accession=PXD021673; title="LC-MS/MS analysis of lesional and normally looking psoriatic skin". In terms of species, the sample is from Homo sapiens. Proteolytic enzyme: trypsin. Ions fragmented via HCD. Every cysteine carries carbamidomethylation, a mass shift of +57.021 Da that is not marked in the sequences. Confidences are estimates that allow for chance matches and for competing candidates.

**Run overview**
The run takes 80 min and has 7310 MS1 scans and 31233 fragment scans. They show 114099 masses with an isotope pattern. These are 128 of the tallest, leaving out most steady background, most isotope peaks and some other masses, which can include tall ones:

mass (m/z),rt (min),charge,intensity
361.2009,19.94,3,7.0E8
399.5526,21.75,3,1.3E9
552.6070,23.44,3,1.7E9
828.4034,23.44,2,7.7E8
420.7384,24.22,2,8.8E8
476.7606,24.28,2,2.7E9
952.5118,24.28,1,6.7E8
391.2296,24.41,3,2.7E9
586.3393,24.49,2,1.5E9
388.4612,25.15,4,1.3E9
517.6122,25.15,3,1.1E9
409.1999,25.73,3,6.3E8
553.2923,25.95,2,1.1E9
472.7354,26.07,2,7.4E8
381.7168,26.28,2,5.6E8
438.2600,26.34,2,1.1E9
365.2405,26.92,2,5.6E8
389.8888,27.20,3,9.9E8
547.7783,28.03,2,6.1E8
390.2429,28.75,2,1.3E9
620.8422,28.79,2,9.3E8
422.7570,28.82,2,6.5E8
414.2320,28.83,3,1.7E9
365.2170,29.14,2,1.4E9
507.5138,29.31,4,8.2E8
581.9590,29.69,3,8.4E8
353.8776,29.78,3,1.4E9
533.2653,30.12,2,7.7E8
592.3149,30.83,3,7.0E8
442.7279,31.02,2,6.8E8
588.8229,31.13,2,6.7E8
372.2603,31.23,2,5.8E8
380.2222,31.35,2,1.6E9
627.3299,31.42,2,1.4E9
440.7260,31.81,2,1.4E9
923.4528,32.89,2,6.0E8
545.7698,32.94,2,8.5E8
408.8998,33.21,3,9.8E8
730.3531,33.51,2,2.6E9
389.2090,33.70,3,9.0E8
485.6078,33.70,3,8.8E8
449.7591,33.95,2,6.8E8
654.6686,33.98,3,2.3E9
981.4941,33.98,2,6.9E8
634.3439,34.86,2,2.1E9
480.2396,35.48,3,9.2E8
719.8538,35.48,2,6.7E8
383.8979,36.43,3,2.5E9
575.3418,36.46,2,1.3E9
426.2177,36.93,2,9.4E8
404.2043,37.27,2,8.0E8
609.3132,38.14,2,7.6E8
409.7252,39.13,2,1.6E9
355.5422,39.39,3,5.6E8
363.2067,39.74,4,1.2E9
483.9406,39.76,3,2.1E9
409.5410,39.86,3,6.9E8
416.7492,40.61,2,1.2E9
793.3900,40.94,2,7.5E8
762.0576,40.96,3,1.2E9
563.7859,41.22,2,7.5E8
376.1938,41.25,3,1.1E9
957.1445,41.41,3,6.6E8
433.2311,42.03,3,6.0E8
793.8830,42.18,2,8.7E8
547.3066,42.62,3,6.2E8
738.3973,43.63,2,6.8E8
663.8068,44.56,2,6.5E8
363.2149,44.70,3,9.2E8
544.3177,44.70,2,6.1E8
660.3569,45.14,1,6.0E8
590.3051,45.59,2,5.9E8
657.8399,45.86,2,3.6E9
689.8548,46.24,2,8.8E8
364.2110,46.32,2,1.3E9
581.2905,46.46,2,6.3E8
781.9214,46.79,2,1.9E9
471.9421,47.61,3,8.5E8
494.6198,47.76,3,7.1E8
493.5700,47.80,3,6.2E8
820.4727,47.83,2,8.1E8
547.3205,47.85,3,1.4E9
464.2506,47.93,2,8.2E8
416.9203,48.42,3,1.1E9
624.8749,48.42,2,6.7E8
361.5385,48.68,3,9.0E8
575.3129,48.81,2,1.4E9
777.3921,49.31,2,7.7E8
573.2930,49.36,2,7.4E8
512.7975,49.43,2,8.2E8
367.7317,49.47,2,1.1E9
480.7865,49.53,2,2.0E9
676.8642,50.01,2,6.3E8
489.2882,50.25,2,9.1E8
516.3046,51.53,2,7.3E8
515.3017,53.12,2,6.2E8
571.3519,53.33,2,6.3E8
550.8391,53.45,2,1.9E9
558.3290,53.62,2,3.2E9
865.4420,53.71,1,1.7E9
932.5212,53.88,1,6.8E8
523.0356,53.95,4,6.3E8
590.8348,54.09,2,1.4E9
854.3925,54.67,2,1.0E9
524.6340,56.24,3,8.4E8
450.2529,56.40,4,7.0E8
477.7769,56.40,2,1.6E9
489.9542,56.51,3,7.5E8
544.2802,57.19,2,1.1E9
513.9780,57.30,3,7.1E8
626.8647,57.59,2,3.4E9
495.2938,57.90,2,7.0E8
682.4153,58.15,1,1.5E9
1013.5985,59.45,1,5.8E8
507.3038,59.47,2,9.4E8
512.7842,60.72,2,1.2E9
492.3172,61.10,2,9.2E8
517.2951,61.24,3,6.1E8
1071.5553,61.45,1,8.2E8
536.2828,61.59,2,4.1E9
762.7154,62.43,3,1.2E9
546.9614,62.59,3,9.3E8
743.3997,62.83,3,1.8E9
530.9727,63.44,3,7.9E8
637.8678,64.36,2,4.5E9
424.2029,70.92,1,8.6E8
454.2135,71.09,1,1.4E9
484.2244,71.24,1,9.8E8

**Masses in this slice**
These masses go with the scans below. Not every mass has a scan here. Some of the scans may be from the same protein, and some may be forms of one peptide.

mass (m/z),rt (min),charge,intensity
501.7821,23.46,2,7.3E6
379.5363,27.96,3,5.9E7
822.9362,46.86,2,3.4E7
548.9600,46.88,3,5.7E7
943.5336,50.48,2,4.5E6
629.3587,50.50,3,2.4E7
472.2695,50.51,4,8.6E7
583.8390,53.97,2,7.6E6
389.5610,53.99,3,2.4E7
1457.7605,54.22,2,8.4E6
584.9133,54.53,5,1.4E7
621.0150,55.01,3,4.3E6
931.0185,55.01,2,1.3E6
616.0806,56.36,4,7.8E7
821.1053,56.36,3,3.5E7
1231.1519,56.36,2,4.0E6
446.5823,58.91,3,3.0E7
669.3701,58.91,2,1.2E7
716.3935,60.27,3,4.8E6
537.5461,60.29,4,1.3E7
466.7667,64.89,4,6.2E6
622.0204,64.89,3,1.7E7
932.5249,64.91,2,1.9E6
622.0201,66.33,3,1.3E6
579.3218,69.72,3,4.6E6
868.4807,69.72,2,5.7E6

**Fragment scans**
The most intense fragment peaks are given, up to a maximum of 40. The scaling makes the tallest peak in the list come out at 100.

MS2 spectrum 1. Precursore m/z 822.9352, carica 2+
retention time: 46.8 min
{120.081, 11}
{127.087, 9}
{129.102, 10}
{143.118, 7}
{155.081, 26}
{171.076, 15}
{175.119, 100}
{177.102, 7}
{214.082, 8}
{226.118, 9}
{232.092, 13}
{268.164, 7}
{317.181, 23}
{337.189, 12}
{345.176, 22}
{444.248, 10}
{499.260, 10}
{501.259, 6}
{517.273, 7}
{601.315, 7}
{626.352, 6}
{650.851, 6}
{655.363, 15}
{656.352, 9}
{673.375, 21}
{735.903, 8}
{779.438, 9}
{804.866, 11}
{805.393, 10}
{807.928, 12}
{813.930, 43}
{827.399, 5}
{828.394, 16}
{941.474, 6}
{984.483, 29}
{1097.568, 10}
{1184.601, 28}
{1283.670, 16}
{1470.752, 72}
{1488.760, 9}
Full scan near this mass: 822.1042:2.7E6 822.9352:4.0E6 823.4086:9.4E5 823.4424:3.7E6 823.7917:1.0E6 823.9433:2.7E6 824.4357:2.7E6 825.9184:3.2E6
Fragment matches:
- y_1, 175.119
- b_3-H2O, 214.082
- b_3, 232.092
- a_4, 317.181
- b_4, 345.176
- b_5, 444.248
- y_4-H2O, 499.260
- y_9 2+, 501.259
- y_4, 517.273
- y_11 2+, 601.315
- b_7-H2O, 626.352
- y_12 2+, 650.851
- y_5-H2O, 655.363
- y_5-NH3, 656.352
- y_5, 673.375
- y_14 2+, 735.903
- prec-H2O 2+, 813.930
- y_7-NH3, 828.394
- y_9-NH3, 984.483
- y_10-NH3, 1097.568
- y_11-NH3, 1184.601
- y_12-NH3, 1283.670
- b_15, 1470.752
Proposed peptide: SSGIVSLGVGDRNIDR (prob. 99%)

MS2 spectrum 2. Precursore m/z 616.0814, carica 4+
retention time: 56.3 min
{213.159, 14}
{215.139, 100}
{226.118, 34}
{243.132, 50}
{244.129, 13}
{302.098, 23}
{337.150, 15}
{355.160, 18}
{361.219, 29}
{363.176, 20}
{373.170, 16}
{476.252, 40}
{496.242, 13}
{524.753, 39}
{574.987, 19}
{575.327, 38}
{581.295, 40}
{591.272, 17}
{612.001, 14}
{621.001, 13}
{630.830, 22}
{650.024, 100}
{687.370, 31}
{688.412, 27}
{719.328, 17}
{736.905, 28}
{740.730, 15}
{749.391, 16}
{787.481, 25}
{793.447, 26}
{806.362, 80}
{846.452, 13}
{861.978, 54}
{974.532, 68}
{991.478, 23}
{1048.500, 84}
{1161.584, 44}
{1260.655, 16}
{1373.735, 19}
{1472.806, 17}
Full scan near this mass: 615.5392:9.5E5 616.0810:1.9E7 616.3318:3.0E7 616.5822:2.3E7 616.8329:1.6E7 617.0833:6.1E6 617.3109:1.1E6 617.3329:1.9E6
Fragment matches:
- internal LV, 213.159
- a_2, 215.139
- internal PQ, 226.118
- b_2, 243.132
- internal EDG, 302.098
- y_3, 361.219
- internal PQH, 363.176
- y_9 2+, 496.242
- y_10 2+, 524.753
- y_16 3+, 574.987
- internal PQHLV, 575.327
- y_11 2+, 581.295
- y_5, 591.272
- y_12 2+, 630.830
- y_18 3+, 650.024
- y_13 2+, 687.370
- internal PQHLVL, 688.412
- y_6, 719.328
- y_14 2+, 736.905
- y_15 2+, 793.447
- y_7, 806.362
- y_16 2+, 861.978
- y_18 2+, 974.532
- y_9, 991.478
- y_10, 1048.500
- y_11, 1161.584
- y_12, 1260.655
- y_13, 1373.735
- y_14, 1472.806
Proposed peptide: IEDGVPQHLVLVLGGKSQDDVSR (prob. 99%)

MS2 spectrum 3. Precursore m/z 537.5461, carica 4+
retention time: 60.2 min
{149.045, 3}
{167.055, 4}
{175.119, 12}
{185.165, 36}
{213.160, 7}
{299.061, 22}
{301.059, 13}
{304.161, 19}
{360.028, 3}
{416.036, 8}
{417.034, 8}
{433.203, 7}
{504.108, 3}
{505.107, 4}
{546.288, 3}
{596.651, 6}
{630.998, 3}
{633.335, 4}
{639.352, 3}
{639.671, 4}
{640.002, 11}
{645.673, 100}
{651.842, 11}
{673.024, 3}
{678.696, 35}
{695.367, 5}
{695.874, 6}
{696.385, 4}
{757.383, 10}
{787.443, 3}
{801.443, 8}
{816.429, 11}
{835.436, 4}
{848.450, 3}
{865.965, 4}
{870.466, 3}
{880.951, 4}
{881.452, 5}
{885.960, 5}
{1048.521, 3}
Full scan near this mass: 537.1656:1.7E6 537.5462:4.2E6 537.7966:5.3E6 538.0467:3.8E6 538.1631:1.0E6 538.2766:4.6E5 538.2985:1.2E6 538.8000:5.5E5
Fragment matches:
- y_1, 175.119
- a_2, 185.165
- b_2, 213.160
- y_2, 304.161
- y_3, 433.203
- y_4, 546.288
- y_14 3+, 596.651
- b_10 2+, 639.352
- y_15 3+, 645.673
- y_10 2+, 651.842
- y_16 3+, 678.696
- y_6, 757.383
- b_13 2+, 801.443
- y_13-NH3 2+, 835.436
- y_7, 870.466
- y_14-NH3 2+, 885.960
Proposed peptide: LVFTVREFRELPNIEER (prob. 99%)

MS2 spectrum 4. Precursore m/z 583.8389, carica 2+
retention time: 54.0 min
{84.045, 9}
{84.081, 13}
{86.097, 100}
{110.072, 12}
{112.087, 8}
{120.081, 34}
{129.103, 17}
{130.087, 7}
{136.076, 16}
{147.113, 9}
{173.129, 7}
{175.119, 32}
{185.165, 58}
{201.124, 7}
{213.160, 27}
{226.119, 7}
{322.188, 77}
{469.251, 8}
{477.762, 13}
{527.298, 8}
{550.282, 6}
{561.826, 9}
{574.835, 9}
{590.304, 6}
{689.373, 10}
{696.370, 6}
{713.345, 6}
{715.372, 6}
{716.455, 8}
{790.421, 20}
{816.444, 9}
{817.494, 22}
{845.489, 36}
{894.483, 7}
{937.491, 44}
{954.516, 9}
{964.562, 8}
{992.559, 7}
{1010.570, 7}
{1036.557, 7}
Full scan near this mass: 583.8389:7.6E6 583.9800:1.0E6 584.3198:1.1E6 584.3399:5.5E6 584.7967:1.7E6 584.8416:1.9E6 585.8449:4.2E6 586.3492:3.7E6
Fragment matches:
- imm(E-H2O), 84.045
- imm(L/I), 86.097
- imm(R-NH3), 112.087
- imm(F), 120.081
- internal TV-CO, 173.129
- y_1, 175.119
- a_2, 185.165
- internal TV, 201.124
- b_2, 213.160
- y_2, 322.188
- y_7-NH3 2+, 469.251
- y_7 2+, 477.762
- y_8 2+, 527.298
- prec-H2O 2+, 574.835
- y_4-NH3, 590.304
- y_5-NH3, 689.373
- y_6-NH3, 790.421
- a_7, 817.494
- b_7, 845.489
- y_7-NH3, 937.491
- y_7, 954.516
- a_8, 964.562
- b_8, 992.559
- y_8-NH3, 1036.557
Proposed peptide: LVFTVREFR (prob. 99%)

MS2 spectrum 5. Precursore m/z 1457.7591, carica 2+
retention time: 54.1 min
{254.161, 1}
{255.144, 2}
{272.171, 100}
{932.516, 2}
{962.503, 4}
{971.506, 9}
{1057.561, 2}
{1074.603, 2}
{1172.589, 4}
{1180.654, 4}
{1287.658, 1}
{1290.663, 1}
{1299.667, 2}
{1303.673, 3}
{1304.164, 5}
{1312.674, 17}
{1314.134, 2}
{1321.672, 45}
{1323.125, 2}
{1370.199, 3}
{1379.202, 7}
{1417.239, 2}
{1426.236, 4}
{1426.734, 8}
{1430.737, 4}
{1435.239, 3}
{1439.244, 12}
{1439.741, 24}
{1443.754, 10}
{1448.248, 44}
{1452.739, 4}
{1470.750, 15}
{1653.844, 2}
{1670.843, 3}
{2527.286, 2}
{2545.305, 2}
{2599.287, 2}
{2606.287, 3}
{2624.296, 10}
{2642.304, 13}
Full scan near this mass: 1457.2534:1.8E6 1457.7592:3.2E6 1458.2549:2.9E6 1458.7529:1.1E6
Fragment matches:
- y_2-H2O, 254.161
- y_2-NH3, 255.144
- y_2, 272.171
- y_16-H2O 2+, 962.503
- y_16 2+, 971.506
- y_9, 1057.561
- y_11, 1287.658
- b_25-H2O 2+, 1312.674
- b_25 2+, 1321.672
- b_26 2+, 1370.199
- y_12-NH3, 1426.734
- y_12, 1443.754
- prec-H2O 2+, 1448.248
- b_15-H2O, 1452.739
- b_15, 1470.750
- y_14-H2O, 1653.844
- b_24, 2527.286
Proposed peptide: SSGIVSLGVGDRNIDRTELQTITNDPR selected as M+1 (prob. 90%)

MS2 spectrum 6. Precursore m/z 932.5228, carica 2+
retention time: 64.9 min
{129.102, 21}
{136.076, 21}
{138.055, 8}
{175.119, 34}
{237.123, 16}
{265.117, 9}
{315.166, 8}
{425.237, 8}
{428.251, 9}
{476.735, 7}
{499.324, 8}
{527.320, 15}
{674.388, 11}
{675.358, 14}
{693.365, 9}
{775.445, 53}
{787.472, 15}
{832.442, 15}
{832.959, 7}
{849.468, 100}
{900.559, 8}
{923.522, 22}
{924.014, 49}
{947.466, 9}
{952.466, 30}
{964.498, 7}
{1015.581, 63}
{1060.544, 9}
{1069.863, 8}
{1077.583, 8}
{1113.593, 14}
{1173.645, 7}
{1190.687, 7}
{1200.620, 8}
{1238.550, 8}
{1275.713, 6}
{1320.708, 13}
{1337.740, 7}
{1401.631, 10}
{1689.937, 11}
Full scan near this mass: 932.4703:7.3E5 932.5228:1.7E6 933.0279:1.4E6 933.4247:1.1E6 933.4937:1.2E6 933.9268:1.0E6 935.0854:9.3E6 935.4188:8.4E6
Fragment matches:
- y_1, 175.119
- b_3, 315.166
- b_4, 428.251
- a_5, 499.324
- b_5, 527.320
- b_6, 674.388
- y_13 2+, 775.445
- b_7, 787.472
- y_7-NH3, 832.442
- y_14 2+, 832.959
- y_7, 849.468
- b_8, 900.559
- prec-H2O 2+, 923.522
- prec-NH3 2+, 924.014
- y_8-NH3, 947.466
- y_8, 964.498
- b_9, 1015.581
- y_9-NH3, 1060.544
- y_9, 1077.583
- y_10-NH3, 1173.645
- y_11-NH3, 1320.708
- y_11, 1337.740
- b_15, 1689.937
Proposed peptide: KADIVFLLDGSINFRR (prob. 99%)

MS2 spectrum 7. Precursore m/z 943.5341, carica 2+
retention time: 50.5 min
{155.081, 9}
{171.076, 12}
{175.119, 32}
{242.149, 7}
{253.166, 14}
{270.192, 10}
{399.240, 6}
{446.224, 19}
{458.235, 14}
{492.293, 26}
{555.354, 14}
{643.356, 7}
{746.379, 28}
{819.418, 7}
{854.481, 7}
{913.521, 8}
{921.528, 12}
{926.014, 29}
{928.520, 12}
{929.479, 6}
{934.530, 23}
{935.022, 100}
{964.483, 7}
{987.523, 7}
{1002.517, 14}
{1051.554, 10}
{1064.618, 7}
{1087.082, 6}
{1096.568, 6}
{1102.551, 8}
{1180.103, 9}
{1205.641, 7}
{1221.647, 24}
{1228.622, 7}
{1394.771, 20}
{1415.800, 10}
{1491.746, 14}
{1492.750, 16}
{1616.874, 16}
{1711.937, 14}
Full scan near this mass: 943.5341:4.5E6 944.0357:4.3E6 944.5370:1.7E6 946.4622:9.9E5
Fragment matches:
- y_1, 175.119
- b_2-NH3, 253.166
- b_2, 270.192
- y_4, 492.293
- prec-H2O 2+, 934.530
- prec-NH3 2+, 935.022
- b_14, 1394.771
- y_13, 1415.800
- y_16, 1616.874
- b_17, 1711.937
Proposed peptide: LRGGSPLNTGKALEFVAR (prob. 90%)

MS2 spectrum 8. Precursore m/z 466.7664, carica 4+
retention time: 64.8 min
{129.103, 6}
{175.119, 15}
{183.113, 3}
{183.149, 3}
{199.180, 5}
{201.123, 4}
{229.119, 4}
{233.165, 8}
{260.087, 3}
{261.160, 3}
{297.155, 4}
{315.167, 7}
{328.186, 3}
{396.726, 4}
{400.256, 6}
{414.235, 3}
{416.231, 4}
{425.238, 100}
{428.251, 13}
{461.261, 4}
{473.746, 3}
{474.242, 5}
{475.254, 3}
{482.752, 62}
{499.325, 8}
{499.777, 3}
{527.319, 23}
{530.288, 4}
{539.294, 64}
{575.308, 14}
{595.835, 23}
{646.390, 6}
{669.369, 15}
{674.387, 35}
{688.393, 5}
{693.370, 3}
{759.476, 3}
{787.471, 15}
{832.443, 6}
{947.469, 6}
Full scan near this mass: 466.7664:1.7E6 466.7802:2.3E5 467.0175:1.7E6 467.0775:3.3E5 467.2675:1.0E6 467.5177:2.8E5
Same neutral mass as scan 6, at another charge and at about the same time. Shared peaks include scan 6's b_3, b_4, b_5, b_6, b_7 and y_1.
Fragment matches:
- y_1, 175.119
- b_2-NH3, 183.113
- internal SI, 201.123
- internal DI, 229.119
- internal FL-CO, 233.165
- internal DGS, 260.087
- internal FL, 261.160
- b_3-H2O, 297.155
- b_3, 315.167
- internal DIV, 328.186
- y_6 2+, 396.726
- a_4, 400.256
- y_7-H2O 2+, 416.231
- y_7 2+, 425.238
- b_4, 428.251
- y_3-NH3, 461.261
- y_8-H2O 2+, 473.746
- y_8-NH3 2+, 474.242
- internal DIVF, 475.254
- y_8 2+, 482.752
- a_5, 499.325
- b_9-NH3 2+, 499.777
- b_5, 527.319
- y_9-H2O 2+, 530.288
- y_9 2+, 539.294
- y_4-NH3, 575.308
- y_10 2+, 595.835
- a_6, 646.390
- y_11 2+, 669.369
- b_6, 674.387
- y_5-NH3, 688.393
- a_7, 759.476
- b_7, 787.471
- y_7-NH3, 832.443
- y_8-NH3, 947.469
Proposed peptide: KADIVFLLDGSINFRR (prob. 99%)

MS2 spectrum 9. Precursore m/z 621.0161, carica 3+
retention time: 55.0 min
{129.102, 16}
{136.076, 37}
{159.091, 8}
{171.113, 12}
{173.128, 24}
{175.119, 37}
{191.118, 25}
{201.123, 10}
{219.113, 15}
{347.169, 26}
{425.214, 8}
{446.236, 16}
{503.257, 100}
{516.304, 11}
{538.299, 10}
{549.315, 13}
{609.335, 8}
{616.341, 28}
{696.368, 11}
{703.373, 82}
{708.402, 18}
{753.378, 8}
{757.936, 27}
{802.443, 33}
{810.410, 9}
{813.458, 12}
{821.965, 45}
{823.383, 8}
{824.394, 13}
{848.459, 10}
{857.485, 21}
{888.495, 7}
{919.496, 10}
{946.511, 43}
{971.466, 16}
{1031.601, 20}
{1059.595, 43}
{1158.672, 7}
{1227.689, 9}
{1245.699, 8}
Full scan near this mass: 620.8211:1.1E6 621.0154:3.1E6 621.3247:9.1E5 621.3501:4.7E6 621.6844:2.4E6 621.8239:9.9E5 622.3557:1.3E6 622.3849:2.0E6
Fragment matches:
- internal GI, 171.113
- internal SL-CO, 173.128
- y_1, 175.119
- a_2, 191.118
- internal SL, 201.123
- b_2, 219.113
- b_3, 347.169
- b_4, 446.236
- y_5, 503.257
- y_6, 616.341
- y_7, 703.373
- b_14 2+, 708.402
- b_15 2+, 757.936
- y_16-NH3 2+, 813.458
- y_16 2+, 821.965
- y_17 2+, 857.485
- b_9, 946.511
- a_10, 1031.601
- b_10, 1059.595
- b_11, 1158.672
- b_12-H2O, 1227.689
- b_12, 1245.699
Proposed peptide: FAQVIRSSGIVSLGVGDR (prob. 99%)

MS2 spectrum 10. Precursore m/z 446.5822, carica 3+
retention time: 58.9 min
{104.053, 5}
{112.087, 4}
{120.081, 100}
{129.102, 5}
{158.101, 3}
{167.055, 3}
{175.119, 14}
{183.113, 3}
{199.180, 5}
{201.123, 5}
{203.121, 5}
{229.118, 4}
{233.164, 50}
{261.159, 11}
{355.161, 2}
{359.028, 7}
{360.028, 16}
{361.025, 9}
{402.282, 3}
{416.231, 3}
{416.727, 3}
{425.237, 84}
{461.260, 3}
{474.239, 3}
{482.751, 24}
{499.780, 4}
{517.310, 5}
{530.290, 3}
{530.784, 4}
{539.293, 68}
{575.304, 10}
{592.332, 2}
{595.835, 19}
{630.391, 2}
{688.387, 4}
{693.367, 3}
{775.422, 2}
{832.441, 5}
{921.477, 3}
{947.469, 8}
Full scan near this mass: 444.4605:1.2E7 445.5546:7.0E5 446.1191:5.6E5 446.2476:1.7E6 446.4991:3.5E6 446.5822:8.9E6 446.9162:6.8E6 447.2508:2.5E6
Compared with scan 8, the neutral mass is about 526.31 Da lighter. Recurring here: that scan's y_1, y_7 2+, y_8 2+, y_9 2+ and y_10 2+. Shifted by that mass: scan 8's b_7 to 261.159 (b_2 here).
Fragment matches:
- imm(R-NH3), 112.087
- imm(F), 120.081
- y_1, 175.119
- internal SI-H2O, 183.113
- internal SI, 201.123
- internal LD, 229.118
- a_2, 233.164
- b_2, 261.159
- y_7-H2O 2+, 416.231
- y_7-NH3 2+, 416.727
- y_7 2+, 425.237
- y_3-NH3, 461.260
- y_8-NH3 2+, 474.239
- y_8 2+, 482.751
- y_9-H2O 2+, 530.290
- y_9-NH3 2+, 530.784
- y_9 2+, 539.293
- y_4-NH3, 575.304
- y_4, 592.332
- y_10 2+, 595.835
- y_5-NH3, 688.387
- y_6-NH3, 775.422
- y_7-NH3, 832.441
- y_8-NH3, 947.469
Proposed peptide: FLLDGSINFRR (prob. 99%)

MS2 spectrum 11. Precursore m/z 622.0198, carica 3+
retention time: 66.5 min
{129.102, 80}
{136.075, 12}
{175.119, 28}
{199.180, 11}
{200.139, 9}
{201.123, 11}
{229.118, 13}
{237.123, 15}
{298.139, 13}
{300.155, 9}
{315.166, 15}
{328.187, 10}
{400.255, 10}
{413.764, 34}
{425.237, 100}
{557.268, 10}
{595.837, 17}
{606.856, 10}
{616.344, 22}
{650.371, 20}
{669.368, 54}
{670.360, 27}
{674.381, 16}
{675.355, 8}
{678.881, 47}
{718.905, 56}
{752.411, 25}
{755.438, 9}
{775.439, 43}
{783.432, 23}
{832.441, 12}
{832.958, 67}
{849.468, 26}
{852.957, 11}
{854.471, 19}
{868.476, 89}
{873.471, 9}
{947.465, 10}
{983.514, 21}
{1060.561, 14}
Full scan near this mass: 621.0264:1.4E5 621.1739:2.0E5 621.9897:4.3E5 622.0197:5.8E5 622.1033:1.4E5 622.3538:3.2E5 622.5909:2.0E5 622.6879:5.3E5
The same neutral mass as scan 8, at another charge, but 2 min later. Shared peaks include that scan's b_3, b_6, y_1, y_7 2+, y_10 2+ and y_11 2+.
Fragment matches:
- y_1, 175.119
- b_2, 200.139
- internal SI, 201.123
- internal DI, 229.118
- b_3-NH3, 298.139
- internal ADI, 300.155
- b_3, 315.166
- internal DIV, 328.187
- y_7 2+, 425.237
- y_10 2+, 595.837
- prec-NH3 3+, 616.344
- y_11 2+, 669.368
- b_6, 674.381
- y_12 2+, 718.905
- y_13 2+, 775.439
- y_7-NH3, 832.441
- y_14 2+, 832.958
- y_7, 849.468
- y_15 2+, 868.476
- y_8-NH3, 947.465
- y_9-NH3, 1060.561
Proposed peptide: KADIVFLLDGSINFRR (prob. 99%)
Apparently also in the isolation window: AAREELLAEFGSGTLDLPALTRR (4+, m/z 622.34): b_5 557.268, b_7 783.432, b_8 854.471, b_9 983.514

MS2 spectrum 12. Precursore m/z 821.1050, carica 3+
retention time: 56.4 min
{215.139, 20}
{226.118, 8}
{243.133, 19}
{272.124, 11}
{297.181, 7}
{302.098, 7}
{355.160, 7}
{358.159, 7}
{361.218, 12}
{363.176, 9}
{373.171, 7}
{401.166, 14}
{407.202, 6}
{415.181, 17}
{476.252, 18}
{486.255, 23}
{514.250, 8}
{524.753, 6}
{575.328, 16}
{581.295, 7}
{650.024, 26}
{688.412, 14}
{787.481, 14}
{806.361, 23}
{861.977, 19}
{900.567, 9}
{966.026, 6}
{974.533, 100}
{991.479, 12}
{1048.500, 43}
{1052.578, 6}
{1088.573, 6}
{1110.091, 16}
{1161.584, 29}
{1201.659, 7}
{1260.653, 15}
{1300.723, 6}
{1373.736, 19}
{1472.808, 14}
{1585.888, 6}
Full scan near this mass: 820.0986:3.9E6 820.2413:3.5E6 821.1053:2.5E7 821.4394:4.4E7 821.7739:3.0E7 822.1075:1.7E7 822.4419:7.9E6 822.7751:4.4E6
The same neutral mass as scan 2, in a different charge state and at about the same time. The peaks in common include that scan's y_10 2+, y_11, y_11 2+, y_12, y_13, y_14, y_16 2+ and y_18 2+.
Fragment matches:
- a_2, 215.139
- internal PQ, 226.118
- b_2, 243.133
- internal DGV, 272.124
- internal EDG, 302.098
- b_3, 358.159
- y_3, 361.218
- internal PQH, 363.176
- internal EDGV, 401.166
- b_4, 415.181
- b_9-H2O 2+, 486.255
- b_5, 514.250
- y_10 2+, 524.753
- internal PQHLV, 575.328
- y_11 2+, 581.295
- internal PQHLVL, 688.412
- y_7, 806.361
- y_16 2+, 861.977
- y_18-NH3 2+, 966.026
- y_18 2+, 974.533
- y_9, 991.479
- y_10, 1048.500
- y_20 2+, 1052.578
- b_10, 1088.573
- y_21 2+, 1110.091
- y_11, 1161.584
- b_11, 1201.659
- y_12, 1260.653
- b_12, 1300.723
- y_13, 1373.736
- y_14, 1472.808
- y_15, 1585.888
Proposed peptide: IEDGVPQHLVLVLGGKSQDDVSR (prob. 99%)

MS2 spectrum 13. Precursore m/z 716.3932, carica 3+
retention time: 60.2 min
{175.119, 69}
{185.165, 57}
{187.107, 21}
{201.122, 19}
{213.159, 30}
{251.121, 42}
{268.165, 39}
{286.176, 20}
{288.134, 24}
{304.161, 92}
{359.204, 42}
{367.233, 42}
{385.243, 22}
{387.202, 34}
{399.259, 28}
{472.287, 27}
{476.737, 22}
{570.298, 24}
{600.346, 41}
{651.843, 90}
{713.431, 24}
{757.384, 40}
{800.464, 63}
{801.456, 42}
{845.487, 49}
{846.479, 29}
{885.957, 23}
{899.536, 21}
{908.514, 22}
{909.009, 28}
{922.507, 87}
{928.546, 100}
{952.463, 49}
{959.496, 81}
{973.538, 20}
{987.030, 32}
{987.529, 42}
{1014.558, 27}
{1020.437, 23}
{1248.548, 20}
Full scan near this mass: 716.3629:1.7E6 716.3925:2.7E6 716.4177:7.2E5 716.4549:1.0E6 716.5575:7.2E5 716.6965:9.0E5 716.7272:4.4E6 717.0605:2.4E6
Same neutral mass as scan 3, in a different charge state and at about the same time. The peaks in common include that scan's b_2, y_1, y_2, y_6 and y_10 2+.
Fragment matches:
- y_1, 175.119
- a_2, 185.165
- internal TV, 201.122
- b_2, 213.159
- y_2, 304.161
- y_10 2+, 651.843
- y_6, 757.384
- b_7, 845.487
- y_14-NH3 2+, 885.957
- b_15 2+, 922.507
- y_15-NH3 2+, 959.496
- b_16 2+, 987.030
- b_16 2+ M+1, 987.529
Proposed peptide: LVFTVREFRELPNIEER (prob. 90%)

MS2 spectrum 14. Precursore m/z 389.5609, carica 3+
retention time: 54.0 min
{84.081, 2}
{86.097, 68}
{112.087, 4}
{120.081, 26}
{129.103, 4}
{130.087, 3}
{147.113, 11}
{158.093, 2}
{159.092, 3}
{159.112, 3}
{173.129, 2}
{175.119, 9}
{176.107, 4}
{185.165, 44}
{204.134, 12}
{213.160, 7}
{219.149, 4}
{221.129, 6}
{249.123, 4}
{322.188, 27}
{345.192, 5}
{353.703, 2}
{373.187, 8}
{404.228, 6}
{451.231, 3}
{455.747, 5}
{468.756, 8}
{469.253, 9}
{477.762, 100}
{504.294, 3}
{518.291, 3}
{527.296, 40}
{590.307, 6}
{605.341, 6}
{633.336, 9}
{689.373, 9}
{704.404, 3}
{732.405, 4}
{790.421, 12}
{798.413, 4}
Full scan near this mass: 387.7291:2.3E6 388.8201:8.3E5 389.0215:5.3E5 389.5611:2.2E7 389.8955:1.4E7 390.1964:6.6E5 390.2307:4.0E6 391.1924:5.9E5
The same neutral mass as scan 4, at another charge and at about the same time. The peaks in common include that scan's b_2, y_1, y_2, y_7 2+ and y_8 2+.
Fragment matches:
- imm(L/I), 86.097
- imm(R-NH3), 112.087
- imm(F), 120.081
- y_1-NH3, 158.093
- y_1, 175.119
- a_2, 185.165
- b_2, 213.160
- internal FT-CO, 221.129
- internal FT, 249.123
- y_2, 322.188
- y_5-NH3 2+, 345.192
- y_5 2+, 353.703
- y_6 2+, 404.228
- y_3, 451.231
- y_7-H2O 2+, 468.756
- y_7-NH3 2+, 469.253
- y_7 2+, 477.762
- internal FTVR, 504.294
- y_8-H2O 2+, 518.291
- y_8 2+, 527.296
- y_4-NH3, 590.307
- y_5-NH3, 689.373
- y_6-NH3, 790.421
Proposed peptide: LVFTVREFR (prob. 99%)

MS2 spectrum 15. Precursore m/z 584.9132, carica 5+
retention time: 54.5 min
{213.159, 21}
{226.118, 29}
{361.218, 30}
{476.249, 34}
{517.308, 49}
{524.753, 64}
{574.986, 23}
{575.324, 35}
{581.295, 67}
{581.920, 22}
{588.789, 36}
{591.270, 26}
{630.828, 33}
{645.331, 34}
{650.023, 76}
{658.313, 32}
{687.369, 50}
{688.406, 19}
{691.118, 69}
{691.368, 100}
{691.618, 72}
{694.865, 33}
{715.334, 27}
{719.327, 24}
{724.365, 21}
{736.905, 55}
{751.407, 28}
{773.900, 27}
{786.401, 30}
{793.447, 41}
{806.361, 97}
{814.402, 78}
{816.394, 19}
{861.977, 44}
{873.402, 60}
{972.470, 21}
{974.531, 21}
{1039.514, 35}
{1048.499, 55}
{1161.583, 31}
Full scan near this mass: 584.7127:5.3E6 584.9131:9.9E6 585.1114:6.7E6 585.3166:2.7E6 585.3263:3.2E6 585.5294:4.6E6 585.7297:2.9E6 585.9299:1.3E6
Fragment matches:
- internal LV, 213.159
- internal PQ, 226.118
- y_3, 361.218
- y_4, 476.249
- y_10 2+, 524.753
- y_16 3+, 574.986
- internal PQHLV, 575.324
- y_11 2+, 581.295
- y_5, 591.270
- y_12 2+, 630.828
- y_18 3+, 650.023
- y_13 2+, 687.369
- y_6, 719.327
- b_14 2+, 724.365
- y_14 2+, 736.905
- b_15 2+, 773.900
- y_15 2+, 793.447
- y_7, 806.361
- y_16 2+, 861.977
- b_9, 873.402
- b_10, 972.470
- y_18 2+, 974.531
- y_10, 1048.499
- y_11, 1161.583
Proposed peptide: SAGSRIEDGVPQHLVLVLGGKSQDDVSR selected as M+1 (prob. 99%)

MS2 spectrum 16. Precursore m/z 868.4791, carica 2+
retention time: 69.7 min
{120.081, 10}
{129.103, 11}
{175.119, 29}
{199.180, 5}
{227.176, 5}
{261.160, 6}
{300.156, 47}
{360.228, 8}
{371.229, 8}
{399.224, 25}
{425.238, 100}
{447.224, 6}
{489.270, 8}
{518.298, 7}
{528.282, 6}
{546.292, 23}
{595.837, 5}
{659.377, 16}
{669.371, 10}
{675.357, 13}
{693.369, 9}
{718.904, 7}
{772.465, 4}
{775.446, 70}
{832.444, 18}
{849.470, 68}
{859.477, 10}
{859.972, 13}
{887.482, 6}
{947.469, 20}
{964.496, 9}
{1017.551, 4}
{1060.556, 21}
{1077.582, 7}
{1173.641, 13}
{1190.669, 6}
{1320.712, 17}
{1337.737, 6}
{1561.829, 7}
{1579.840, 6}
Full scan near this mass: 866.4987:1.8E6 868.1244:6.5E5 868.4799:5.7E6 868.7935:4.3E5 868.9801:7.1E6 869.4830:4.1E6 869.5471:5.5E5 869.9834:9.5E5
Relative to scan 6, the neutral mass is about 128.09 Da lighter. Recurring here: that scan's y_1, y_7, y_8, y_9, y_11 and y_13 2+. Shifted by that mass: that scan's b_4 to 300.156 (b_3 here), b_5 to 399.224 (b_4 here), b_6 to 546.292 (b_5 here), b_7 to 659.377 (b_6 here), b_8 to 772.465 (b_7 here).
Fragment matches:
- imm(F), 120.081
- y_1, 175.119
- internal LL-CO, 199.180
- internal LL, 227.176
- internal FL, 261.160
- b_3, 300.156
- internal IVF, 360.228
- a_4, 371.229
- b_4, 399.224
- y_7 2+, 425.238
- internal FLLD, 489.270
- a_5, 518.298
- b_5-H2O, 528.282
- b_5, 546.292
- y_10 2+, 595.837
- b_6, 659.377
- y_11 2+, 669.371
- y_12 2+, 718.904
- b_7, 772.465
- y_13 2+, 775.446
- y_7-NH3, 832.444
- y_7, 849.470
- prec-H2O 2+, 859.477
- prec-NH3 2+, 859.972
- b_8, 887.482
- y_8-NH3, 947.469
- y_8, 964.496
- y_9-NH3, 1060.556
- y_9, 1077.582
- y_10-NH3, 1173.641
- y_10, 1190.669
- y_11-NH3, 1320.712
- y_11, 1337.737
- b_14, 1561.829
Proposed peptide: ADIVFLLDGSINFRR (prob. 99%)

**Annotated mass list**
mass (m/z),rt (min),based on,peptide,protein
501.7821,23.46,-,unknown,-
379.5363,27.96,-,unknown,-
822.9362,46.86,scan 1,SSGIVSLGVGDRNIDR,COL6A3
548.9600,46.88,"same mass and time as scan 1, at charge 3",SSGIVSLGVGDRNIDR,COL6A3
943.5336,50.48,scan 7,LRGGSPLNTGKALEFVAR,COL6A3
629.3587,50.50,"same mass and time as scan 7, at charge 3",LRGGSPLNTGKALEFVAR,COL6A3
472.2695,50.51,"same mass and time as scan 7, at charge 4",LRGGSPLNTGKALEFVAR,COL6A3
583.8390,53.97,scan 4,LVFTVREFR,COL6A3
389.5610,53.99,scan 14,LVFTVREFR,COL6A3
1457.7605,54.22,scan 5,SSGIVSLGVGDRNIDRTELQTITNDPR selected as M+1,COL6A3
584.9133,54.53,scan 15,SAGSRIEDGVPQHLVLVLGGKSQDDVSR selected as M+1,COL6A3
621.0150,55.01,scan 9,FAQVIRSSGIVSLGVGDR,COL6A3
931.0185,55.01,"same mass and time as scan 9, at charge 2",FAQVIRSSGIVSLGVGDR,COL6A3
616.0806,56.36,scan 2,IEDGVPQHLVLVLGGKSQDDVSR,COL6A3
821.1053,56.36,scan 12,IEDGVPQHLVLVLGGKSQDDVSR,COL6A3
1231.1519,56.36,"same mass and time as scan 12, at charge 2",IEDGVPQHLVLVLGGKSQDDVSR,COL6A3
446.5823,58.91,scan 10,FLLDGSINFRR,COL6A3
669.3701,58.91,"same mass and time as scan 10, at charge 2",FLLDGSINFRR,COL6A3
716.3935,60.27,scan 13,LVFTVREFRELPNIEER,COL6A3
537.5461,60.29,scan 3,LVFTVREFRELPNIEER,COL6A3
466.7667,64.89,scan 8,KADIVFLLDGSINFRR,COL6A3
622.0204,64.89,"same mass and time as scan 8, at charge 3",KADIVFLLDGSINFRR,COL6A3
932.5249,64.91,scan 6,KADIVFLLDGSINFRR,COL6A3
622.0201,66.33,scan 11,KADIVFLLDGSINFRR,COL6A3
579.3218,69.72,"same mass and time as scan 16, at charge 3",ADIVFLLDGSINFRR,COL6A3
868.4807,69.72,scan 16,ADIVFLLDGSINFRR,COL6A3

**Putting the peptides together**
- Scans 1, 2, 3, 4, 5, 6, 7, 8, 9, 10, 11, 12, 13, 14, 15 and 16: 11 peptides of Collagen alpha-3(VI) chain (COL6A3, P12111). These scans cover residues 1508-1525, 1531-1608 and 1637-1652 of its 3177 residues.